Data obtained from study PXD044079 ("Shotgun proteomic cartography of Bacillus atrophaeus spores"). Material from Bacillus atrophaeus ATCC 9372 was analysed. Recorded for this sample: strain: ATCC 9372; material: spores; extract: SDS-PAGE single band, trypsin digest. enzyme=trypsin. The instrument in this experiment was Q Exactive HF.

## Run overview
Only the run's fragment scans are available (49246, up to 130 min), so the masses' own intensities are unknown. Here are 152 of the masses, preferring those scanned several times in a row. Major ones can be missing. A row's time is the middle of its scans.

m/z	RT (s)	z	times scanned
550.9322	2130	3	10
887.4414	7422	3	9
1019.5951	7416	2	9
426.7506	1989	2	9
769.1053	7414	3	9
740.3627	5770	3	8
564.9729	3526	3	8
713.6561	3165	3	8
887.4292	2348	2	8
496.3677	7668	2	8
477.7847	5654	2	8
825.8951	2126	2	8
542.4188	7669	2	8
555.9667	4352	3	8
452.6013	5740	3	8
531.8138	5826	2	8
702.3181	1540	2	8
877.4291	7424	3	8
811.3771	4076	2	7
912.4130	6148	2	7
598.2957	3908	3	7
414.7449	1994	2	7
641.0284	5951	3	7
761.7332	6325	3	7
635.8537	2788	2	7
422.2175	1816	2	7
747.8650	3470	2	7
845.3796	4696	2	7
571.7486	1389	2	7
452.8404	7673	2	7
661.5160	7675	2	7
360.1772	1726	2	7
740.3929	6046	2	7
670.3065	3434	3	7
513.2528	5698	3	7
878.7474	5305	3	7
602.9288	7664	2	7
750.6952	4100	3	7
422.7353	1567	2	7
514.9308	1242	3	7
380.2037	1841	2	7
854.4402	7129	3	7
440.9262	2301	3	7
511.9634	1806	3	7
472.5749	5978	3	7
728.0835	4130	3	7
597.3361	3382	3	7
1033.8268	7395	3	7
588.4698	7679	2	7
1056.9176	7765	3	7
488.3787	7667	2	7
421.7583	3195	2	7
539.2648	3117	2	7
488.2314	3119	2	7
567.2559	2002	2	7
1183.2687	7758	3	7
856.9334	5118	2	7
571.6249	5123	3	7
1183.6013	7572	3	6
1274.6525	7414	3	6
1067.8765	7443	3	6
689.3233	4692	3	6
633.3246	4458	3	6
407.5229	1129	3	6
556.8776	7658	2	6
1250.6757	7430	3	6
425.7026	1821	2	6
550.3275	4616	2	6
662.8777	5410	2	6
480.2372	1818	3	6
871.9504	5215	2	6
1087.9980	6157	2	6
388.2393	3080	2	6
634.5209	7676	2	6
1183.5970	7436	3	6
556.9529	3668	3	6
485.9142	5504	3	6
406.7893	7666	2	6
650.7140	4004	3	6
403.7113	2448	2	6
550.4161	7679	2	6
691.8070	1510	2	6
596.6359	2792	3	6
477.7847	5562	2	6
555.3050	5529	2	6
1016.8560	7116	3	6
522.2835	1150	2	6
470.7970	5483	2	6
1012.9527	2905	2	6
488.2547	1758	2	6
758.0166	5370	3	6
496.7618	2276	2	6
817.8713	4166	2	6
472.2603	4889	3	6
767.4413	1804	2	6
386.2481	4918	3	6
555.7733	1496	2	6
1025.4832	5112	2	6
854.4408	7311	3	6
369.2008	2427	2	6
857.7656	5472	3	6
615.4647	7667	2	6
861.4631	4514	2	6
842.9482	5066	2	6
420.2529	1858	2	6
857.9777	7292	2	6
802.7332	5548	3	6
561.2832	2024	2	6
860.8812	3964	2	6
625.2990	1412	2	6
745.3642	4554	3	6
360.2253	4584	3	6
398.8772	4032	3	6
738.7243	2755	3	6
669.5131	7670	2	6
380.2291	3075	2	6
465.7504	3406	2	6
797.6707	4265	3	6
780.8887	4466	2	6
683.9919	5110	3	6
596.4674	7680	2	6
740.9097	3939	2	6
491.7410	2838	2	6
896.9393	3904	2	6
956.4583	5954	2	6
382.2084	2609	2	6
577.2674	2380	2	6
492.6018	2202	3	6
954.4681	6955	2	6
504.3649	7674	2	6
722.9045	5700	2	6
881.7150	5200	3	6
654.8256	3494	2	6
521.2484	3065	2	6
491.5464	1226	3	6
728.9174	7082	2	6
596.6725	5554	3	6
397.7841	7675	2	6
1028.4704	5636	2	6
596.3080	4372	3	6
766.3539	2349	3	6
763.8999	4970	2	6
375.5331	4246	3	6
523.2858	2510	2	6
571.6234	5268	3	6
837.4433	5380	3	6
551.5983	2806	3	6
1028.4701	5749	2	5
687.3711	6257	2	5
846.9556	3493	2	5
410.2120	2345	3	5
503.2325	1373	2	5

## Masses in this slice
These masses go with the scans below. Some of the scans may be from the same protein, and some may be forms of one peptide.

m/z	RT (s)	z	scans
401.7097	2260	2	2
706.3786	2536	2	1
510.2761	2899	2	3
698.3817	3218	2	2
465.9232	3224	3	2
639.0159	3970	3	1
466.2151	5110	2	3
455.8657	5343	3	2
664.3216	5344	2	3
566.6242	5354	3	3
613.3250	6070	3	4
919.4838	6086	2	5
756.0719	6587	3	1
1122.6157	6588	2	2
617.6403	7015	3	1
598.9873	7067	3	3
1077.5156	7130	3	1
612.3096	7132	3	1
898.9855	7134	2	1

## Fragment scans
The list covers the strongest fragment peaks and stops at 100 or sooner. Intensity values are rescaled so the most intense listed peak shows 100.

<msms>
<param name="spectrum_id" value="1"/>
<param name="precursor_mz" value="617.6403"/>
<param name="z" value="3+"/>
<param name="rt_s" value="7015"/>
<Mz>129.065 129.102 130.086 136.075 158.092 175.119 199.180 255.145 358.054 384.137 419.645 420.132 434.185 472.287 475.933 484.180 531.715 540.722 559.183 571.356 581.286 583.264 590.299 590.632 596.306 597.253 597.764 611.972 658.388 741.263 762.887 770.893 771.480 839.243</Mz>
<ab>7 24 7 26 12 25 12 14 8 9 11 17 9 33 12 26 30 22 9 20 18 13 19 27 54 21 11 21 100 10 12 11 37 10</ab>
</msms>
Interpretation: M[+15.9949]YDFLDKLISVSLPR and a calcium ion in place of two protons (+37.947 Da), position not fixed by the fragments
Estimated probability: 0.90
Not ruled out: none found
Protein: Large ribosomal subunit protein uL5 (rplE, A0ABM5M3M0)
Fragment matches: 136.075 = imm Y; 158.092 = y1-NH3; 175.119 = y1; 255.145 = y2-NH3; 472.287 = y4; 484.180 = b7^2+; 531.715 = b8-H2O^2+; 540.722 = b8^2+; 571.356 = y5; 596.306 = p-CH4SO^3+; 658.388 = y6

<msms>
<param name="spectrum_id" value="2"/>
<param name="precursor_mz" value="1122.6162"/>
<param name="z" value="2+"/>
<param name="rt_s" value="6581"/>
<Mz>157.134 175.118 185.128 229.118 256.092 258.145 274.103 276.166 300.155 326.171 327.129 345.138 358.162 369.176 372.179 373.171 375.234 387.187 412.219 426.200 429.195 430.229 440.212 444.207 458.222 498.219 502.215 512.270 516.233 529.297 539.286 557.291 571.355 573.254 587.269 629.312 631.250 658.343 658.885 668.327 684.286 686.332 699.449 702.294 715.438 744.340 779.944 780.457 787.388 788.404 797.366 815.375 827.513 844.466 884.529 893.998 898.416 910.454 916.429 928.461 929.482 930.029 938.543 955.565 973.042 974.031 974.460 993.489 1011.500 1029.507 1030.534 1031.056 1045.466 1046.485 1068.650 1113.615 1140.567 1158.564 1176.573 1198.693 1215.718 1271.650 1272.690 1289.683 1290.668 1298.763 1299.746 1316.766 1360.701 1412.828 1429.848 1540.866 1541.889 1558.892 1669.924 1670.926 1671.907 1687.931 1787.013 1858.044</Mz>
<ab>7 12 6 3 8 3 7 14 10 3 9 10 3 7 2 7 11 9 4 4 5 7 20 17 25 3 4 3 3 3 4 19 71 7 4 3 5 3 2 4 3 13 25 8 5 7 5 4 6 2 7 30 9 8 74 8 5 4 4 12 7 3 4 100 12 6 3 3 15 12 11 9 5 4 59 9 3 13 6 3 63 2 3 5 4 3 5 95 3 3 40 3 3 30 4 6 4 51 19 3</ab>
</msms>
Interpretation: AIDSAVEELTFIAGQKPVVTR
Estimated probability: 0.99
Not ruled out: none found
Protein: Large ribosomal subunit protein uL5 (rplE, A0ABM5M3M0)
Fragment matches: 157.134 = a2; 175.118 = y1; 185.128 = b2; 229.118 = internal-ID; 256.092 = internal-DSA-H2O; 258.145 = internal-SAV; 274.103 = internal-DSA; 276.166 = y2; 300.155 = b3; 358.162 = internal-VEE; 369.176 = b4-H2O; 373.171 = internal-DSAV; 375.234 = y3; 387.187 = b4; 429.195 = internal-AVEE; 430.229 = a5; 440.212 = b5-H2O; 458.222 = b5; 529.297 = a6; 539.286 = b6-H2O; 557.291 = b6; 571.355 = y5; 658.343 = a7; 658.885 = y12^2+; 668.327 = b7-H2O; 686.332 = b7; 699.449 = y6; 779.944 = y14^2+; 797.366 = b8-H2O; 815.375 = b8; 827.513 = y7; 844.466 = y15^2+; 884.529 = y8; 893.998 = y16^2+; 910.454 = b9-H2O; 928.461 = b9; 938.543 = y9-NH3; 955.565 = y9; 973.042 = y18^2+; 1011.500 = b10-H2O; 1029.507 = b10; 1068.650 = y10; 1113.615 = p-H2O^2+; 1158.564 = b11-H2O; 1176.573 = b11; 1198.693 = y11-NH3; 1215.718 = y11; 1271.650 = b12-H2O; 1298.763 = y12-H2O; 1299.746 = y12-NH3; 1316.766 = y12; 1360.701 = b13; 1412.828 = y13-NH3; 1429.848 = y13; 1558.892 = y14; 1669.924 = y15-H2O; 1670.926 = y15-H2O iso1; 1687.931 = y15; 1787.013 = y16; 1858.044 = y17

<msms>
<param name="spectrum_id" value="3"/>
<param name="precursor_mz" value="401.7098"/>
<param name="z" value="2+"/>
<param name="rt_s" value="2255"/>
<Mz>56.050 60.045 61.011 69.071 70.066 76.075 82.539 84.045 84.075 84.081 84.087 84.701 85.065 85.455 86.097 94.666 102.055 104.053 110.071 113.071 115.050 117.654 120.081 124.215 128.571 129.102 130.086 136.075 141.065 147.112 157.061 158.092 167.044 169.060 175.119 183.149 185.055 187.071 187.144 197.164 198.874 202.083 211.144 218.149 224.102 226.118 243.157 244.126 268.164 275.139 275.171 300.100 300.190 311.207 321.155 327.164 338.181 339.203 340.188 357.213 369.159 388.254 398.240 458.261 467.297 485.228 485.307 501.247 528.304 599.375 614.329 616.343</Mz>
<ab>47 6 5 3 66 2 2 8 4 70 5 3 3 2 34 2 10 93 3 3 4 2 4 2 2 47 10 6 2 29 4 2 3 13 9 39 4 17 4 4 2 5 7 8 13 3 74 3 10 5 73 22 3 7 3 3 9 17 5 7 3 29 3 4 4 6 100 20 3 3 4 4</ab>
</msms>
Interpretation: EGMPIGAK
Estimated probability: 0.99
Not ruled out: none found
Protein: Large ribosomal subunit protein uL5 (rplE, A0ABM5M3M0)
Fragment matches: 70.066 = imm P; 84.045 = imm E-H2O; 84.081 = imm K-NH3; 86.097 = imm L/I; 102.055 = a1; 104.053 = imm M; 129.102 = y1-H2O; 130.086 = y1-NH3; 147.112 = y1; 169.060 = b2-H2O; 183.149 = internal-PI-CO; 187.071 = b2; 211.144 = internal-PI; 218.149 = y2; 243.157 = y5^2+; 268.164 = internal-PIG; 275.171 = y3; 300.100 = b3-H2O; 339.203 = internal-PIGA; 388.254 = y4; 485.307 = y5; 616.343 = y6

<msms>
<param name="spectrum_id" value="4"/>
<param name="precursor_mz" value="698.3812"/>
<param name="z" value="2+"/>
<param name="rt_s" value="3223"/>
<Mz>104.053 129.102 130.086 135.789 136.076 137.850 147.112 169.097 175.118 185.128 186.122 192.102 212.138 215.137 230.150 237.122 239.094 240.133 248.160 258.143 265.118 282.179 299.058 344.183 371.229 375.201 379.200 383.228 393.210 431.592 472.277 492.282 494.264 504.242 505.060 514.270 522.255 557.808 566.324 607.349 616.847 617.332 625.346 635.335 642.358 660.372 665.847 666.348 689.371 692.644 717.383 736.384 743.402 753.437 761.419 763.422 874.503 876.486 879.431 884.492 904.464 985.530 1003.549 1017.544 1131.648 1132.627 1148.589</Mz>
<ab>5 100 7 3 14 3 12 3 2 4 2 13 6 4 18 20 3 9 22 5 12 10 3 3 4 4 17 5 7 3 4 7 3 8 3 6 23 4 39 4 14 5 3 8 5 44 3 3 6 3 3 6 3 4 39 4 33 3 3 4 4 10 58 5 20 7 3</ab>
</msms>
Interpretation: YTKEITPALMTK
Estimated probability: 0.99
Not ruled out: none found
Protein: Large ribosomal subunit protein uL5 (rplE, A0ABM5M3M0)
Fragment matches: 104.053 = imm M; 129.102 = y1-H2O; 130.086 = y1-NH3; 136.076 = imm Y; 147.112 = y1; 169.097 = internal-PA; 185.128 = internal-AL; 215.137 = internal-IT; 230.150 = y2-H2O; 237.122 = a2; 240.133 = internal-KE-H2O; 248.160 = y2; 258.143 = internal-KE; 265.118 = b2; 282.179 = internal-PAL; 344.183 = internal-EIT; 371.229 = internal-KEI; 375.201 = b3-H2O; 379.200 = y3; 383.228 = internal-ITPA; 393.210 = b3; 472.277 = internal-TKEI; 492.282 = y4; 504.242 = b4-H2O; 514.270 = internal-PALMT; 522.255 = b4; 557.808 = y10-NH3^2+; 566.324 = y10^2+; 616.847 = y11^2+; 617.332 = b5-H2O; 635.335 = b5; 642.358 = y6-H2O; 660.372 = y6; 689.371 = p-H2O^2+; 736.384 = b6; 743.402 = y7-H2O; 761.419 = y7; 874.503 = y8; 904.464 = b8; 985.530 = y9-H2O; 1003.549 = y9; 1017.544 = b9; 1131.648 = y10; 1148.589 = b10

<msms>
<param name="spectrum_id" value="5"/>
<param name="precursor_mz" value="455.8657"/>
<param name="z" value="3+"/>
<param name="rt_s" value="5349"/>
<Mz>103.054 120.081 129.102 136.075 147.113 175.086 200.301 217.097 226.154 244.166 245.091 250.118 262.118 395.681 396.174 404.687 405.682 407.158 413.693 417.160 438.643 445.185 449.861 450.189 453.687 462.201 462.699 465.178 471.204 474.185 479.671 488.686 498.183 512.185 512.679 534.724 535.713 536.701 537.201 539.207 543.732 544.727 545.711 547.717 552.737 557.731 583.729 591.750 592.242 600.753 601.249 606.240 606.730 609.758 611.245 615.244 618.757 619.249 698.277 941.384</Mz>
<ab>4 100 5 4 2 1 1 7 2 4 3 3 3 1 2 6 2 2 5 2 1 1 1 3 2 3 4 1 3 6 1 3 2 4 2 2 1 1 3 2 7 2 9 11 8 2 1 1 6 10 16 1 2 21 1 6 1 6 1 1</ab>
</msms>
Interpretation: FNYDSVMQVPK + a calcium ion in place of two protons (+37.947 Da) (site open)
Estimated probability: 0.90
Not ruled out: none found
Protein: Large ribosomal subunit protein uL5 (rplE, A0ABM5M3M0)
Fragment matches: 120.081 = imm F; 129.102 = y1-H2O; 136.075 = imm Y; 147.113 = y1; 226.154 = y2-H2O; 244.166 = y2; 245.091 = b2-NH3; 262.118 = b2; 449.861 = p-H2O^3+; 450.189 = p-NH3^3+; 462.201 = y8-H2O^2+; 462.699 = y8-NH3^2+; 471.204 = y8^2+; 543.732 = y9-H2O^2+; 552.737 = y9^2+; 600.753 = y10-H2O^2+; 601.249 = y10-NH3^2+; 609.758 = y10^2+

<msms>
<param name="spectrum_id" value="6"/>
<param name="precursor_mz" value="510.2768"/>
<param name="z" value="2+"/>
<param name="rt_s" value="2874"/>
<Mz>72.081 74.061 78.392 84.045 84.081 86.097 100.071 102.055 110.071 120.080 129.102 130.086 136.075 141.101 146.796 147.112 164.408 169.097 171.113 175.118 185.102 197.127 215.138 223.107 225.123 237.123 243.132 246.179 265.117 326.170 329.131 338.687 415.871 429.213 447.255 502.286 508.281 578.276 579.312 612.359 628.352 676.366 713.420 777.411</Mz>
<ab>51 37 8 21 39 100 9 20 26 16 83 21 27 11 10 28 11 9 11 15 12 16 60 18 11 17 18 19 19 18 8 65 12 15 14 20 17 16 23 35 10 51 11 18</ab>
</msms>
Interpretation: EITPALM[+15.9949]TK
Estimated probability: 0.99
Not ruled out: none found
Protein: Large ribosomal subunit protein uL5 (rplE, A0ABM5M3M0)
Fragment matches: 74.061 = imm T; 84.045 = imm E-H2O; 84.081 = imm K-NH3; 86.097 = imm L/I; 102.055 = a1; 129.102 = y1-H2O; 130.086 = y1-NH3; 141.101 = internal-PA-CO; 147.112 = y1; 169.097 = internal-PA; 215.138 = a2; 225.123 = b2-H2O; 243.132 = b2; 326.170 = b3-H2O; 338.687 = y6^2+; 429.213 = internal-PALM[+15.9949]; 508.281 = y4; 579.312 = y5; 676.366 = y6; 713.420 = y7-CH4SO; 777.411 = y7

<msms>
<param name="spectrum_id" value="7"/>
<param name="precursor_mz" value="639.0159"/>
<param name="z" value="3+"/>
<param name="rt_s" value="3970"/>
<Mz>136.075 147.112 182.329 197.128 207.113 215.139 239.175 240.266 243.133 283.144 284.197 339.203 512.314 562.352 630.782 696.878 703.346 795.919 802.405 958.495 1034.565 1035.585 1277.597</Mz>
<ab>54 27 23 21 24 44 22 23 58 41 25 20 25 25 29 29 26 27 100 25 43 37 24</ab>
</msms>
Interpretation: IEKIVINM[+15.9949]GVGDAVQNAK
Estimated probability: 0.60
Not ruled out: none found
Protein: Large ribosomal subunit protein uL5 (rplE, A0ABM5M3M0), if the peptide is right
Fragment matches: 147.112 = y1; 215.139 = a2; 243.133 = b2; 802.405 = y8; 958.495 = y10

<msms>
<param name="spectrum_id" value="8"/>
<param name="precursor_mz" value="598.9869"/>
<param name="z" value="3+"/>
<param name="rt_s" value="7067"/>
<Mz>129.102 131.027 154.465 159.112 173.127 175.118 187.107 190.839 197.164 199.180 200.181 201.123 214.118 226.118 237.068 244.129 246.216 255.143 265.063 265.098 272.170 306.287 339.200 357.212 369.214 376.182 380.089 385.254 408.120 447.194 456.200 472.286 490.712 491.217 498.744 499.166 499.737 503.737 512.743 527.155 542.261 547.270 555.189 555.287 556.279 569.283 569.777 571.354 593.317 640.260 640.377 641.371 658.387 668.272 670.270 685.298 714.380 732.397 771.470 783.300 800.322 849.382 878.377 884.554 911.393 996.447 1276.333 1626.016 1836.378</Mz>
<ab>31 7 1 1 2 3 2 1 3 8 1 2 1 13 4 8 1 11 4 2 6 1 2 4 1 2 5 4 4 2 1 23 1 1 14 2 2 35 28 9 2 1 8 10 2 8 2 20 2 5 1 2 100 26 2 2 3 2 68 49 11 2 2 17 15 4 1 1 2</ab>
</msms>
Against scan 1, this peptide measures about 55.96 Da lighter. Shared peaks include that scan's y1, y4, y5 and y6. Moved by the same mass, divided by the ion's charge: that scan's b7^2+ to 456.200, b8^2+ to 512.743.
Interpretation: M[+15.9949]YD[-18.0106]FLDKLISVSLPR
Estimated probability: 0.85
Not ruled out: none found
Protein: Large ribosomal subunit protein uL5 (rplE, A0ABM5M3M0)
Fragment matches: 159.112 = internal-SV-CO; 173.127 = internal-IS-CO; 175.118 = y1; 187.107 = internal-SV; 201.123 = internal-IS; 244.129 = internal-DK; 255.143 = y2-NH3; 272.170 = y2; 357.212 = internal-LDK; 385.254 = y3; 408.120 = b3; 447.194 = b7-H2O^2+; 456.200 = b7^2+; 472.286 = y4; 503.737 = b8-H2O^2+; 512.743 = b8^2+; 555.189 = b4; 569.283 = b9^2+; 571.354 = y5; 640.377 = y6-H2O; 658.387 = y6; 668.272 = b5; 771.470 = y7; 783.300 = b6; 884.554 = y8; 911.393 = b7

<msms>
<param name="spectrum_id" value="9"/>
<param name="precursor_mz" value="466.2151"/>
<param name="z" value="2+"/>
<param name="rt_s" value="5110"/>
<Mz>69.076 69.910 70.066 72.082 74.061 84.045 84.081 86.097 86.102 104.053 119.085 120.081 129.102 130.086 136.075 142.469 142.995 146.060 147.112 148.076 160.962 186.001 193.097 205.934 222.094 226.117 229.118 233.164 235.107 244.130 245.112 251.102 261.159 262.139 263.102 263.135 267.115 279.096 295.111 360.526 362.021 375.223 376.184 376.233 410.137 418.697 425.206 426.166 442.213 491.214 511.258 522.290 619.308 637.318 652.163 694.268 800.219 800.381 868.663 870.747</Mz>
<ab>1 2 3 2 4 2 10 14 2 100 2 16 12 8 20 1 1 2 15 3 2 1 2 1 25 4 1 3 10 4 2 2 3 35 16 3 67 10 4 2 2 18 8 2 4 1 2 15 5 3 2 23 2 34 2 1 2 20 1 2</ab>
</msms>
Interpretation: MYDFLDK
Estimated probability: 0.99
Not ruled out: none found
Protein: Large ribosomal subunit protein uL5 (rplE, A0ABM5M3M0)
Fragment matches: 84.081 = imm K-NH3; 86.097 = imm L/I; 104.053 = imm M; 120.081 = imm F; 129.102 = y1-H2O; 130.086 = y1-NH3; 136.075 = imm Y; 147.112 = y1; 229.118 = internal-LD; 233.164 = internal-FL-CO; 235.107 = internal-DF-CO; 244.130 = y2-H2O; 245.112 = y2-NH3; 251.102 = internal-YD-CO; 261.159 = internal-FL; 262.139 = y2; 263.102 = internal-DF; 267.115 = a2; 279.096 = internal-YD; 295.111 = b2; 375.223 = y3; 376.184 = internal-DFL; 410.137 = b3; 426.166 = internal-YDF; 491.214 = internal-DFLD; 522.290 = y4; 619.308 = y5-H2O; 637.318 = y5; 800.381 = y6

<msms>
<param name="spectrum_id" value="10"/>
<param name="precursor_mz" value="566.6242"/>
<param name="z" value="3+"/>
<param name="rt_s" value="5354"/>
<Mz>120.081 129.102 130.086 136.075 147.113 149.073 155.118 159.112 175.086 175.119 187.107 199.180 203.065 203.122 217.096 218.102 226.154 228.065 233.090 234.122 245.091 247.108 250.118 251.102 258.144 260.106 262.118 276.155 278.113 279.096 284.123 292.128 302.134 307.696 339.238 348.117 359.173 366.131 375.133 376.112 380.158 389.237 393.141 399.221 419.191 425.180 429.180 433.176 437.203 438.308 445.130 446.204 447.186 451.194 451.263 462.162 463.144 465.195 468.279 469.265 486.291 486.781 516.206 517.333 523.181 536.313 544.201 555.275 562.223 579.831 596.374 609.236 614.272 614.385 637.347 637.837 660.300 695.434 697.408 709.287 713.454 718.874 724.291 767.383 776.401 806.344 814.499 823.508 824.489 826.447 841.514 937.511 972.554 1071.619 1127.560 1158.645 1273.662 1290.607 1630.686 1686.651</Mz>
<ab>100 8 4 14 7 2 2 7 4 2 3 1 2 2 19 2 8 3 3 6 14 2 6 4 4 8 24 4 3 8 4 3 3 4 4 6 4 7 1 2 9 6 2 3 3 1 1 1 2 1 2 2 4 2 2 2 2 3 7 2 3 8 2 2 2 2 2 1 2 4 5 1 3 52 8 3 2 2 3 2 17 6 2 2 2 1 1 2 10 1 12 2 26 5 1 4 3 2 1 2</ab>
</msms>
Relative to scan 5, the neutral mass is about 332.28 Da heavier. Shared peaks include scan 5's b2 and y1. Shifted by that mass, divided by the ion's charge: that scan's y8^2+ to 637.347 (y11^2+ here), y9^2+ to 718.874 (y12^2+ here).
Interpretation: FNYDSVMQVPKIEK
Estimated probability: 0.99
Not ruled out: none found
Protein: Large ribosomal subunit protein uL5 (rplE, A0ABM5M3M0)
Fragment matches: 120.081 = imm F; 129.102 = y1-H2O; 130.086 = y1-NH3; 136.075 = imm Y; 147.113 = y1; 159.112 = internal-SV-CO; 187.107 = internal-SV; 203.065 = internal-DS; 226.154 = internal-PK; 234.122 = a2; 245.091 = b2-NH3; 250.118 = internal-NY-CO; 251.102 = internal-YD-CO; 258.144 = y2-H2O; 260.106 = internal-MQ; 262.118 = b2; 276.155 = y2; 278.113 = internal-NY; 279.096 = internal-YD; 284.123 = internal-DSV-H2O; 302.134 = internal-DSV; 307.696 = y5^2+; 339.238 = internal-PKI; 348.117 = internal-YDS-H2O; 359.173 = internal-VMQ; 366.131 = internal-YDS; 389.237 = y3; 393.141 = internal-NYD; 425.180 = b3; 433.176 = internal-DSVM; 438.308 = internal-VPKI; 446.204 = internal-SVMQ; 465.195 = internal-YDSV; 468.279 = internal-PKIE; 486.781 = y8^2+; 517.333 = y4; 523.181 = b4-NH3; 536.313 = y9^2+; 579.831 = y10^2+; 596.374 = y5-H2O; 609.236 = b5-H2O; 614.385 = y5; 637.347 = y11^2+; 709.287 = b6-NH3; 713.454 = y6; 718.874 = y12^2+; 823.508 = y7-H2O; 824.489 = y7-NH3; 841.514 = y7; 972.554 = y8; 1071.619 = y9; 1158.645 = y10

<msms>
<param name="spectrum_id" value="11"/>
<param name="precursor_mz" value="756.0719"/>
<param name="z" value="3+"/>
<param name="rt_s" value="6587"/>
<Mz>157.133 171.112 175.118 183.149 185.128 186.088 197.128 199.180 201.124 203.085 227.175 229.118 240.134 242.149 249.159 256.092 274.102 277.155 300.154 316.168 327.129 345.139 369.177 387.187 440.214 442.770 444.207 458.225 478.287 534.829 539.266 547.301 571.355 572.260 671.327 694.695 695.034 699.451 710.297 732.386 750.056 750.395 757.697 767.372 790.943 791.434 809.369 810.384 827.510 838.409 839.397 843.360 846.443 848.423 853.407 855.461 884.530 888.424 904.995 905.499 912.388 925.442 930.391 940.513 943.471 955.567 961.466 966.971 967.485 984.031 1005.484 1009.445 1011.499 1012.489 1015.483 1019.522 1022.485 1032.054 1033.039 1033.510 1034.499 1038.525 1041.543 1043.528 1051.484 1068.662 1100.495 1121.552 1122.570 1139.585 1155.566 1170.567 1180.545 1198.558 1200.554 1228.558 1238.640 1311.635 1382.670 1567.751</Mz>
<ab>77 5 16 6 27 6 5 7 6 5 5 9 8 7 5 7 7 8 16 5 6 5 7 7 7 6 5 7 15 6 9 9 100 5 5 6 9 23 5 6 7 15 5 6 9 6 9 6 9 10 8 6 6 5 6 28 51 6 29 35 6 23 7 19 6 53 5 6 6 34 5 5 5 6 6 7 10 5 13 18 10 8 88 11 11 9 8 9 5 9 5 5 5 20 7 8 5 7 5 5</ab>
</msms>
Compared with scan 2, the neutral mass is about 21.98 Da heavier. The peaks in common include that scan's b5, y1, y5, y6, y7, y8, y9 and y10. Moved by the same mass, divided by the ion's charge: that scan's b10 to 1051.484, b11 to 1198.558, b13 to 1382.670, y14^2+ to 790.943, y15^2+ to 855.461.
Interpretation: AIDSAVEELTFIAGQKPVVTR + a sodium ion in place of a proton (+21.982 Da) (site open)
Estimated probability: 0.90
Not ruled out: none found
Protein: Large ribosomal subunit protein uL5 (rplE, A0ABM5M3M0)
Fragment matches: 157.133 = a2; 171.112 = internal-AV; 175.118 = y1; 185.128 = b2; 186.088 = internal-GQ; 197.128 = internal-PV; 201.124 = internal-VT; 229.118 = internal-ID; 242.149 = internal-IAG; 256.092 = internal-DSA-H2O; 274.102 = internal-DSA; 300.154 = b3; 369.177 = b4-H2O; 387.187 = b4; 440.214 = b5-H2O; 442.770 = y8^2+; 458.225 = b5; 478.287 = y9^2+; 534.829 = y10^2+; 571.355 = y5; 694.695 = y19^3+; 695.034 = y19^3+ iso1; 699.451 = y6; 750.395 = p-NH3^3+; 790.943 = y14^2+; 827.510 = y7; 848.423 = b16^2+; 855.461 = y15^2+; 884.530 = y8; 904.995 = y16^2+; 905.499 = y16^2+ iso1; 940.513 = y17^2+; 955.567 = y9; 984.031 = y18^2+; 1033.039 = y19-NH3^2+; 1041.543 = y19^2+; 1051.484 = b10; 1068.662 = y10; 1170.567 = a11; 1180.545 = b11-H2O; 1198.558 = b11; 1311.635 = b12; 1382.670 = b13; 1567.751 = b15

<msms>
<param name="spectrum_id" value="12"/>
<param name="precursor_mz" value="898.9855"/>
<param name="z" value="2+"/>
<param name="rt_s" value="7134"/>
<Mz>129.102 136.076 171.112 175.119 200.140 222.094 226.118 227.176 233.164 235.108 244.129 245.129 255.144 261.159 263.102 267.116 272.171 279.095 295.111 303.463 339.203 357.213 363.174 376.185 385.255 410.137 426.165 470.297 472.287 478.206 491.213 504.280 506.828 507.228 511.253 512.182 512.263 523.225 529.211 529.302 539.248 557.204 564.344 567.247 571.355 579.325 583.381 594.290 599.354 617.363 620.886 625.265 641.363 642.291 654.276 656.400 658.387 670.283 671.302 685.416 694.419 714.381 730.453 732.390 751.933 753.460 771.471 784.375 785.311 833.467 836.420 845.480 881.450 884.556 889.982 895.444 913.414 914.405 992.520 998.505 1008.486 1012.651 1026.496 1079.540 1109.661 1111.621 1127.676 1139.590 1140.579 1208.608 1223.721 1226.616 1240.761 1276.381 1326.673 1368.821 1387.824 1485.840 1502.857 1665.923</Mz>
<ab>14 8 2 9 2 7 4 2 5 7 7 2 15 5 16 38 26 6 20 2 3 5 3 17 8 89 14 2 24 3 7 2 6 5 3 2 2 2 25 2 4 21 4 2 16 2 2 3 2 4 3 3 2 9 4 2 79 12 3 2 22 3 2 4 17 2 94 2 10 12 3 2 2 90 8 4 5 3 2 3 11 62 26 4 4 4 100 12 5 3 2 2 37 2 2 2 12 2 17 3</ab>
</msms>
Relative to scan 9, this peptide measures about 865.54 Da heavier. Recurring here: scan 9's b2 and b3. Moved by the same mass: that scan's y1 to 1012.651 (y9 here), y2 to 1127.676 (y10 here), y3 to 1240.761 (y11 here), y4 to 1387.824 (y12 here), y5 to 1502.857 (y13 here).
Interpretation: MYDFLDKLISVSLPR
Estimated probability: 0.99
Not ruled out: none found
Protein: Large ribosomal subunit protein uL5 (rplE, A0ABM5M3M0)
Fragment matches: 136.076 = imm Y; 175.119 = y1; 227.176 = internal-LI; 233.164 = internal-FL-CO; 235.108 = internal-DF-CO; 244.129 = internal-DK; 255.144 = y2-NH3; 261.159 = internal-FL; 263.102 = internal-DF; 267.116 = a2; 272.171 = y2; 279.095 = internal-YD; 295.111 = b2; 357.213 = internal-LDK; 376.185 = internal-DFL; 385.255 = y3; 410.137 = b3; 426.165 = internal-YDF; 470.297 = internal-LDKL; 472.287 = y4; 491.213 = internal-DFLD; 504.280 = internal-FLDK; 506.828 = y9^2+; 529.211 = a4; 539.248 = internal-YDFL; 557.204 = b4; 564.344 = y10^2+; 571.355 = y5; 620.886 = y11^2+; 641.363 = y6-NH3; 642.291 = a5; 658.387 = y6; 670.283 = b5; 685.416 = y12-H2O^2+; 694.419 = y12^2+; 751.933 = y13^2+; 753.460 = y7-H2O; 771.471 = y7; 785.311 = b6; 833.467 = y14^2+; 884.556 = y8; 889.982 = p-H2O^2+; 913.414 = b7; 998.505 = a8; 1008.486 = b8-H2O; 1012.651 = y9; 1026.496 = b8; 1109.661 = y10-H2O; 1127.676 = y10; 1208.608 = b10-H2O; 1226.616 = b10; 1240.761 = y11; 1387.824 = y12; 1485.840 = y13-NH3; 1502.857 = y13; 1665.923 = y14

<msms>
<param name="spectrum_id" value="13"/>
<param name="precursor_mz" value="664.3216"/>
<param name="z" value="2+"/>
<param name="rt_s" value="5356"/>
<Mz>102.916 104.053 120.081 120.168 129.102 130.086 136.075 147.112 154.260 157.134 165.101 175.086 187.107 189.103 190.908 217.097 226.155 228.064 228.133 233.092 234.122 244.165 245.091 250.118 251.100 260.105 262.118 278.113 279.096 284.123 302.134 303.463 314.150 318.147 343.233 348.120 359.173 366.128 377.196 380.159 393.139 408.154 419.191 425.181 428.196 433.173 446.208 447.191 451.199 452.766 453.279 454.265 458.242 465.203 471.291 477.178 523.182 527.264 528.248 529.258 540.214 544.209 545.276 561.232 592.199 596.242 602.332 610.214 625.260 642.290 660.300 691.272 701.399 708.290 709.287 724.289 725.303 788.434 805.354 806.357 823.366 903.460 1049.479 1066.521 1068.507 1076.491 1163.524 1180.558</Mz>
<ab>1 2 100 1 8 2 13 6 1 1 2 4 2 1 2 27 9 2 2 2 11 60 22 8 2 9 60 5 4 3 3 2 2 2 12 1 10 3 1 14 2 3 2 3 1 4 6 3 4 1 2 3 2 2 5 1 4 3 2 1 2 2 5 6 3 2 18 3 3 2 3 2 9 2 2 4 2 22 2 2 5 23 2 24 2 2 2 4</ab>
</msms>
Against scan 5, the neutral mass is about 37.95 Da lighter. Recurring here: scan 5's b2, y1 and y2.
Interpretation: FNYDSVMQVPK
Estimated probability: 0.99
Not ruled out: none found
Protein: Large ribosomal subunit protein uL5 (rplE, A0ABM5M3M0)
Fragment matches: 104.053 = imm M; 120.081 = imm F; 129.102 = y1-H2O; 130.086 = y1-NH3; 136.075 = imm Y; 147.112 = y1; 187.107 = internal-SV; 226.155 = y2-H2O; 228.133 = internal-QV; 234.122 = a2; 244.165 = y2; 245.091 = b2-NH3; 250.118 = internal-NY-CO; 251.100 = internal-YD-CO; 260.105 = internal-MQ; 262.118 = b2; 278.113 = internal-NY; 279.096 = internal-YD; 284.123 = internal-DSV-H2O; 302.134 = internal-DSV; 318.147 = internal-SVM; 343.233 = y3; 348.120 = internal-YDS-H2O; 359.173 = internal-VMQ; 366.128 = internal-YDS; 393.139 = internal-NYD; 408.154 = b3-NH3; 425.181 = b3; 433.173 = internal-DSVM; 446.208 = internal-SVMQ; 453.279 = y4-H2O; 454.265 = y4-NH3; 458.242 = internal-VMQV; 471.291 = y4; 523.182 = b4-NH3; 602.332 = y5; 610.214 = b5-NH3; 701.399 = y6; 708.290 = b6-H2O; 709.287 = b6-NH3; 788.434 = y7; 903.460 = y8; 1066.521 = y9; 1163.524 = b10-H2O; 1180.558 = y10

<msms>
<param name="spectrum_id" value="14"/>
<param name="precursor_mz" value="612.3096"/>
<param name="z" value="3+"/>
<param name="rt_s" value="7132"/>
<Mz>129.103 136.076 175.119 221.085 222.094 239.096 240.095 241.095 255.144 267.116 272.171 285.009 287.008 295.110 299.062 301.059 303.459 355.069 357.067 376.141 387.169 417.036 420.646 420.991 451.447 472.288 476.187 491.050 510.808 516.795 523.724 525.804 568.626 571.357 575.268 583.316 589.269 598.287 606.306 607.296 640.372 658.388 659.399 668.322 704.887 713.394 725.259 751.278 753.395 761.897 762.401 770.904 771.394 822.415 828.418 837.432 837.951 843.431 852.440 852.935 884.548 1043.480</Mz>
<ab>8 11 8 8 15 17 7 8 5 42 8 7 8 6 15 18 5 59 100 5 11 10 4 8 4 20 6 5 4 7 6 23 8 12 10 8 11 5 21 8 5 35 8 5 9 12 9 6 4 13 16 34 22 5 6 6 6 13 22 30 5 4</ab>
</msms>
Against scan 12, the neutral mass is about 37.95 Da heavier. Recurring here: scan 12's b2, y1, y2, y4, y5, y6 and y8. Shifted by that mass, divided by the ion's charge: that scan's y10^2+ to 583.316, y12^2+ to 713.394, y13^2+ to 770.904, y14^2+ to 852.440.
Interpretation: MYDFLDKLISVSLPR and a potassium ion in place of a proton (+37.956 Da), position not fixed by the fragments
Estimated probability: 0.90
Not ruled out: none found
Protein: Large ribosomal subunit protein uL5 (rplE, A0ABM5M3M0)
Fragment matches: 136.076 = imm Y; 175.119 = y1; 255.144 = y2-NH3; 267.116 = a2; 272.171 = y2; 295.110 = b2; 472.288 = y4; 476.187 = b7^2+; 523.724 = b8-H2O^2+; 568.626 = y14^3+; 571.357 = y5; 583.316 = y10^2+; 589.269 = b9^2+; 606.306 = p-H2O^3+; 640.372 = y6-H2O; 658.388 = y6; 704.887 = y12-NH3^2+; 713.394 = y12^2+; 761.897 = y13-H2O^2+; 762.401 = y13-NH3^2+; 770.904 = y13^2+; 843.431 = y14-H2O^2+; 852.440 = y14^2+; 852.935 = y14^2+ iso1; 884.548 = y8

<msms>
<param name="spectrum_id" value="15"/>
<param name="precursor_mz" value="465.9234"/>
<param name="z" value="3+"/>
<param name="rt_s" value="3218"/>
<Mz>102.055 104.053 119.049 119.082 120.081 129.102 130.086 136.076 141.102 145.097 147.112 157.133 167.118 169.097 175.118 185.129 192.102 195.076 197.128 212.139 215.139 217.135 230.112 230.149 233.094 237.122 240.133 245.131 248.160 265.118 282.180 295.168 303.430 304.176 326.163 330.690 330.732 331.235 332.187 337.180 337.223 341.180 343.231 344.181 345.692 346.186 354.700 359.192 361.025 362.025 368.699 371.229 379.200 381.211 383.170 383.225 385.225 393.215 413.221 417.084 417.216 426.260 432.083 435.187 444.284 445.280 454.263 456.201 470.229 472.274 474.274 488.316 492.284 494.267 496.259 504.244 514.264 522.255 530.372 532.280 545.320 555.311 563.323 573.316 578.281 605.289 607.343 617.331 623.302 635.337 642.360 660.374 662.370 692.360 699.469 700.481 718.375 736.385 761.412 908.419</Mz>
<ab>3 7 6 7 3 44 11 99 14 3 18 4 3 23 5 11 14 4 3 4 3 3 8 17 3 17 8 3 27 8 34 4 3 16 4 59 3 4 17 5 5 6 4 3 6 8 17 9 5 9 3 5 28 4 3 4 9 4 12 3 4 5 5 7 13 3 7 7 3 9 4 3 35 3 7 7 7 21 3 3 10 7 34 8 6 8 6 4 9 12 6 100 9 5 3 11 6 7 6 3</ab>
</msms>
The same neutral mass as scan 4, at another charge and at about the same time. Recurring here: that scan's b5, b6, y1, y2, y3, y4, y6 and y7.
Interpretation: YTKEITPALMTK
Estimated probability: 0.99
Not ruled out: none found
Protein: Large ribosomal subunit protein uL5 (rplE, A0ABM5M3M0)
Fragment matches: 102.055 = imm E; 104.053 = imm M; 129.102 = y1-H2O; 130.086 = y1-NH3; 136.076 = imm Y; 141.102 = internal-PA-CO; 147.112 = y1; 157.133 = internal-AL-CO; 169.097 = internal-PA; 185.129 = internal-AL; 197.128 = internal-IT-H2O; 215.139 = internal-IT; 217.135 = internal-LM-CO; 230.149 = y2-H2O; 233.094 = internal-MT; 237.122 = a2; 245.131 = internal-LM; 248.160 = y2; 265.118 = b2; 282.180 = internal-PAL; 330.690 = y6^2+; 341.180 = internal-TKE-H2O; 344.181 = internal-EIT; 359.192 = internal-TKE; 368.699 = b6^2+; 371.229 = internal-KEI; 379.200 = y3; 381.211 = y7^2+; 383.225 = internal-ITPA; 393.215 = b3; 413.221 = internal-PALM; 417.216 = internal-ALMT; 472.274 = internal-TKEI; 474.274 = y4-H2O; 492.284 = y4; 504.244 = b4-H2O; 522.255 = b4; 563.323 = y5; 607.343 = a5; 617.331 = b5-H2O; 635.337 = b5; 642.360 = y6-H2O; 660.374 = y6; 718.375 = b6-H2O; 736.385 = b6; 761.412 = y7

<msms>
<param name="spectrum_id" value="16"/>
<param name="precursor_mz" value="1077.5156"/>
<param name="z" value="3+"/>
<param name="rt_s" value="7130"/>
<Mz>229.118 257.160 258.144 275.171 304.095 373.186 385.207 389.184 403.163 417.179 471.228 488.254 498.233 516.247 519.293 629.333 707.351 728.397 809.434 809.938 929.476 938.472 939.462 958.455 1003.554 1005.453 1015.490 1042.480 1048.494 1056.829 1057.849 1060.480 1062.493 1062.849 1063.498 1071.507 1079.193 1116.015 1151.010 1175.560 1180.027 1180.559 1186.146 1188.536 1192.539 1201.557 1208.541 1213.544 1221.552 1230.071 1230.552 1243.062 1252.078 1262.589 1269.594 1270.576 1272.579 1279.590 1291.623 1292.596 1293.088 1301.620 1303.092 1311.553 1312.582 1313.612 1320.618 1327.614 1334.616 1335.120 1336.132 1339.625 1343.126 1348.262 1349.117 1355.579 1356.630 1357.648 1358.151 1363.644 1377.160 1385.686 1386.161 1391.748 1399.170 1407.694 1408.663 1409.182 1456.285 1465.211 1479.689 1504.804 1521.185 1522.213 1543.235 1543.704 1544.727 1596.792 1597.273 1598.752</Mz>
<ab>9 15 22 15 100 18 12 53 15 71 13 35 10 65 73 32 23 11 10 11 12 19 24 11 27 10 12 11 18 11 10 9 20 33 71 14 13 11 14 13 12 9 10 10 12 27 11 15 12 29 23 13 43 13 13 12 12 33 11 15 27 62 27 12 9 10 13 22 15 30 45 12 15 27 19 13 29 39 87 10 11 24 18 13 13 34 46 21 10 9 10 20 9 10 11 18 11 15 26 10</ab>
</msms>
Interpretation: GMDIVIVTTANSDEEARELLTQVGMPFQK + a calcium ion in place of two protons (+37.947 Da) (site open)
Estimated probability: 0.40
Not ruled out: none found
Protein: Large ribosomal subunit protein uL5 (rplE, A0ABM5M3M0), if the peptide is right
Fragment matches: 229.118 = internal-DI; 257.160 = y2-H2O; 258.144 = y2-NH3; 275.171 = y2; 304.095 = b3; 373.186 = internal-PFQ; 389.184 = a4; 417.179 = b4; 488.254 = a5; 498.233 = b5-H2O; 516.247 = b5; 519.293 = y4; 629.333 = b6; 707.351 = y6; 728.397 = b7; 809.434 = y14^2+; 809.938 = y14^2+ iso1; 929.476 = y16-H2O^2+; 938.472 = y16^2+; 1071.507 = p-H2O^3+; 1151.010 = y20^2+; 1192.539 = y21-H2O^2+; 1201.557 = y21^2+; 1243.062 = y22-H2O^2+; 1252.078 = y22^2+; 1262.589 = b23^2+; 1292.596 = y23-H2O^2+; 1293.088 = y23-NH3^2+; 1301.620 = y23^2+; 1355.579 = b13; 1356.630 = b25^2+; 1358.151 = y24^2+; 1399.170 = y25-NH3^2+; 1407.694 = y25^2+

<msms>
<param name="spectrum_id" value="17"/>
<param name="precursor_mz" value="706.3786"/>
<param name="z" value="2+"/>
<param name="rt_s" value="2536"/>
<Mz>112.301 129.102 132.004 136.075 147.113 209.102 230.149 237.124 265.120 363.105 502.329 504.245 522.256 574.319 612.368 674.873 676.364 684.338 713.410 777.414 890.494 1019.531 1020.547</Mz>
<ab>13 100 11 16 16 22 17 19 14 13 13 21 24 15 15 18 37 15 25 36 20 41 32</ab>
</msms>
Against scan 15, the neutral mass is about 15.99 Da heavier. The peaks in common include scan 15's b2, b4 and y1. Moved by the same mass: scan 15's y6 to 676.364, y7 to 777.414.
Interpretation: YTKEITPALM[+15.9949]TK
Estimated probability: 0.99
Not ruled out: none found
Protein: Large ribosomal subunit protein uL5 (rplE, A0ABM5M3M0)
Fragment matches: 129.102 = y1-H2O; 136.075 = imm Y; 147.113 = y1; 230.149 = y2-H2O; 237.124 = a2; 265.120 = b2; 504.245 = b4-H2O; 522.256 = b4; 574.319 = y10^2+; 612.368 = y6-CH4SO; 676.364 = y6; 713.410 = y7-CH4SO; 777.414 = y7; 890.494 = y8; 1019.531 = y9

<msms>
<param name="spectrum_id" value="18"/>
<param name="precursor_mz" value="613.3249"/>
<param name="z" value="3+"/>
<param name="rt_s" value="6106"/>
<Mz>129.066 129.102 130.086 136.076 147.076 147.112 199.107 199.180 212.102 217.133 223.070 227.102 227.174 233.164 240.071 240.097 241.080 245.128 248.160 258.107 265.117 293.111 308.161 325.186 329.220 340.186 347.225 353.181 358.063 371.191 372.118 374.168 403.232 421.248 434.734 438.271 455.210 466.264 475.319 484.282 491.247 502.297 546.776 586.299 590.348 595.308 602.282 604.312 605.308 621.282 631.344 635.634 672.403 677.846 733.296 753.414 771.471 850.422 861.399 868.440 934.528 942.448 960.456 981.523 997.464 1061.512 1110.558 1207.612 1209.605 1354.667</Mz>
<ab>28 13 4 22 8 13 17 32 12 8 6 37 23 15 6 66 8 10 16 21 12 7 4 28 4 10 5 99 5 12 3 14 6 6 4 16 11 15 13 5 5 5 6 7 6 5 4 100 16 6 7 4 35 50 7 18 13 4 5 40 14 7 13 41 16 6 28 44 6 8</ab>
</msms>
Interpretation: EQLIFPEIDYDKVTK
Estimated probability: 0.99
Not ruled out: none found
Protein: Large ribosomal subunit protein uL5 (rplE, A0ABM5M3M0)
Fragment matches: 129.102 = y1-H2O; 130.086 = y1-NH3; 136.076 = imm Y; 147.112 = y1; 199.107 = internal-PE-CO; 199.180 = internal-LI-CO; 217.133 = internal-FP-CO; 227.102 = internal-PE; 227.174 = internal-LI; 240.097 = b2-H2O; 241.080 = b2-NH3; 245.128 = internal-FP; 248.160 = y2; 258.107 = b2; 329.220 = y3-H2O; 340.186 = internal-PEI; 347.225 = y3; 353.181 = b3-H2O; 371.191 = b3; 374.168 = internal-FPE; 455.210 = internal-PEID; 466.264 = b4-H2O; 475.319 = y4; 502.297 = internal-QLIF; 546.776 = y9-H2O^2+; 590.348 = y5; 595.308 = y10-H2O^2+; 604.312 = y10^2+; 631.344 = b5; 677.846 = y11^2+; 733.296 = internal-PEIDYD; 753.414 = y6; 850.422 = y7-H2O; 868.440 = y7; 981.523 = y8; 1110.558 = y9; 1207.612 = y10

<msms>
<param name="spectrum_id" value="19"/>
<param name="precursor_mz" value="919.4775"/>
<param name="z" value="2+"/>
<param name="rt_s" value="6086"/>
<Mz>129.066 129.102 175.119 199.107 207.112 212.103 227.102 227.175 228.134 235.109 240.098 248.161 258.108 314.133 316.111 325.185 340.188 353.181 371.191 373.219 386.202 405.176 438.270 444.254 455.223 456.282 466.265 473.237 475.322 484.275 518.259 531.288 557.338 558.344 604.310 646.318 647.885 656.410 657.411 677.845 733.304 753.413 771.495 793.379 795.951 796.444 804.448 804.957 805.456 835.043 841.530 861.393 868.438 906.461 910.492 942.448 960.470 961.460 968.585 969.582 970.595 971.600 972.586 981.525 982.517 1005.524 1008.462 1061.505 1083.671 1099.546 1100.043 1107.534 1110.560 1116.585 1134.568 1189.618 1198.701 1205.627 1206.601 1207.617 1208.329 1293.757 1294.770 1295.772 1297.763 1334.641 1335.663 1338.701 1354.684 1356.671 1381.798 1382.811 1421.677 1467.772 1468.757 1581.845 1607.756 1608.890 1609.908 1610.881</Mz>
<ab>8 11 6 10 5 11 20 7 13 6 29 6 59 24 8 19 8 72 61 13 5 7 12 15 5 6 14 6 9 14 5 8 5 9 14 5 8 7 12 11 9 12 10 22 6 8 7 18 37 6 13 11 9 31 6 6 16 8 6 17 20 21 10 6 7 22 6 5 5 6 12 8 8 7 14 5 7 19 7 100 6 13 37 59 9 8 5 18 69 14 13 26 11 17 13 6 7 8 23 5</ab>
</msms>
The same neutral mass as scan 18, at another charge and at about the same time. Shared peaks include scan 18's y4, y6, y7, y8, y9, y10, y10^2+ and y11^2+.
Interpretation: EQLIFPEIDYDKVTK
Estimated probability: 0.90
Not ruled out: none found
Protein: Large ribosomal subunit protein uL5 (rplE, A0ABM5M3M0)
Fragment matches: 129.102 = y1-H2O; 240.098 = b2-H2O; 248.161 = y2; 258.108 = b2; 340.188 = internal-PEI; 353.181 = b3-H2O; 371.191 = b3; 456.282 = a4; 466.265 = b4-H2O; 475.322 = y4; 484.275 = b4; 604.310 = y10^2+; 677.845 = y11^2+; 733.304 = internal-PEIDYD; 753.413 = y6; 868.438 = y7; 981.525 = y8; 1110.560 = y9; 1189.618 = y10-H2O; 1207.617 = y10; 1354.684 = y11; 1467.772 = y12
Apparently also in the isolation window: MTGESEAEVIFDEQVR, charge 2, m/z 920.43; its peaks: 175.119 = y1; 531.288 = y4; 793.379 = y6; 906.461 = y7; 1134.568 = y9; 1421.677 = y12; 1607.756 = y14

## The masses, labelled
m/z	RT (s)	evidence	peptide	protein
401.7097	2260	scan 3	EGMPIGAK	rplE
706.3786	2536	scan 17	YTKEITPALM[+15.9949]TK	rplE
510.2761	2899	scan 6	EITPALM[+15.9949]TK	rplE
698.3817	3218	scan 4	YTKEITPALMTK	rplE
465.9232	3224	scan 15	YTKEITPALMTK	rplE
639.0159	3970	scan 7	IEKIVINM[+15.9949]GVGDAVQNAK (uncertain)	rplE, if the peptide is right
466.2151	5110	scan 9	MYDFLDK	rplE
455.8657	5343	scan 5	FNYDSVMQVPK, carrying a calcium ion in place of two protons (+37.947 Da) at an undetermined site	rplE
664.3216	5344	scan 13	FNYDSVMQVPK	rplE
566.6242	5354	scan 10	FNYDSVMQVPKIEK	rplE
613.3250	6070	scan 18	EQLIFPEIDYDKVTK	rplE
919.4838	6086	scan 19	EQLIFPEIDYDKVTK	rplE
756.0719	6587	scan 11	AIDSAVEELTFIAGQKPVVTR, carrying a sodium ion in place of a proton (+21.982 Da) at an undetermined site	rplE
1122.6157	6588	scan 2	AIDSAVEELTFIAGQKPVVTR	rplE
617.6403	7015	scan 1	M[+15.9949]YDFLDKLISVSLPR plus a calcium ion in place of two protons (+37.947 Da), site not determined	rplE
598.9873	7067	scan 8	M[+15.9949]YD[-18.0106]FLDKLISVSLPR	rplE
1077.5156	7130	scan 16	GMDIVIVTTANSDEEARELLTQVGMPFQK with a calcium ion in place of two protons (+37.947 Da) (unlocalised) (only a guess)	rplE, if the peptide is right
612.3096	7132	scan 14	MYDFLDKLISVSLPR, carrying a potassium ion in place of a proton (+37.956 Da) at an undetermined site	rplE
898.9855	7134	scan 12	MYDFLDKLISVSLPR	rplE

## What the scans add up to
- Scans 1, 2, 3, 4, 5, 6, 8, 9, 10, 11, 12, 13, 14, 15, 17, 18 and 19: 9 peptides of Large ribosomal subunit protein uL5 (rplE, A0ABM5M3M0). These scans cover residues 8-33, 49-69, 81-88, 96-110 and 134-148 of its 179 residues. Scans 7 and 16 may belong here too.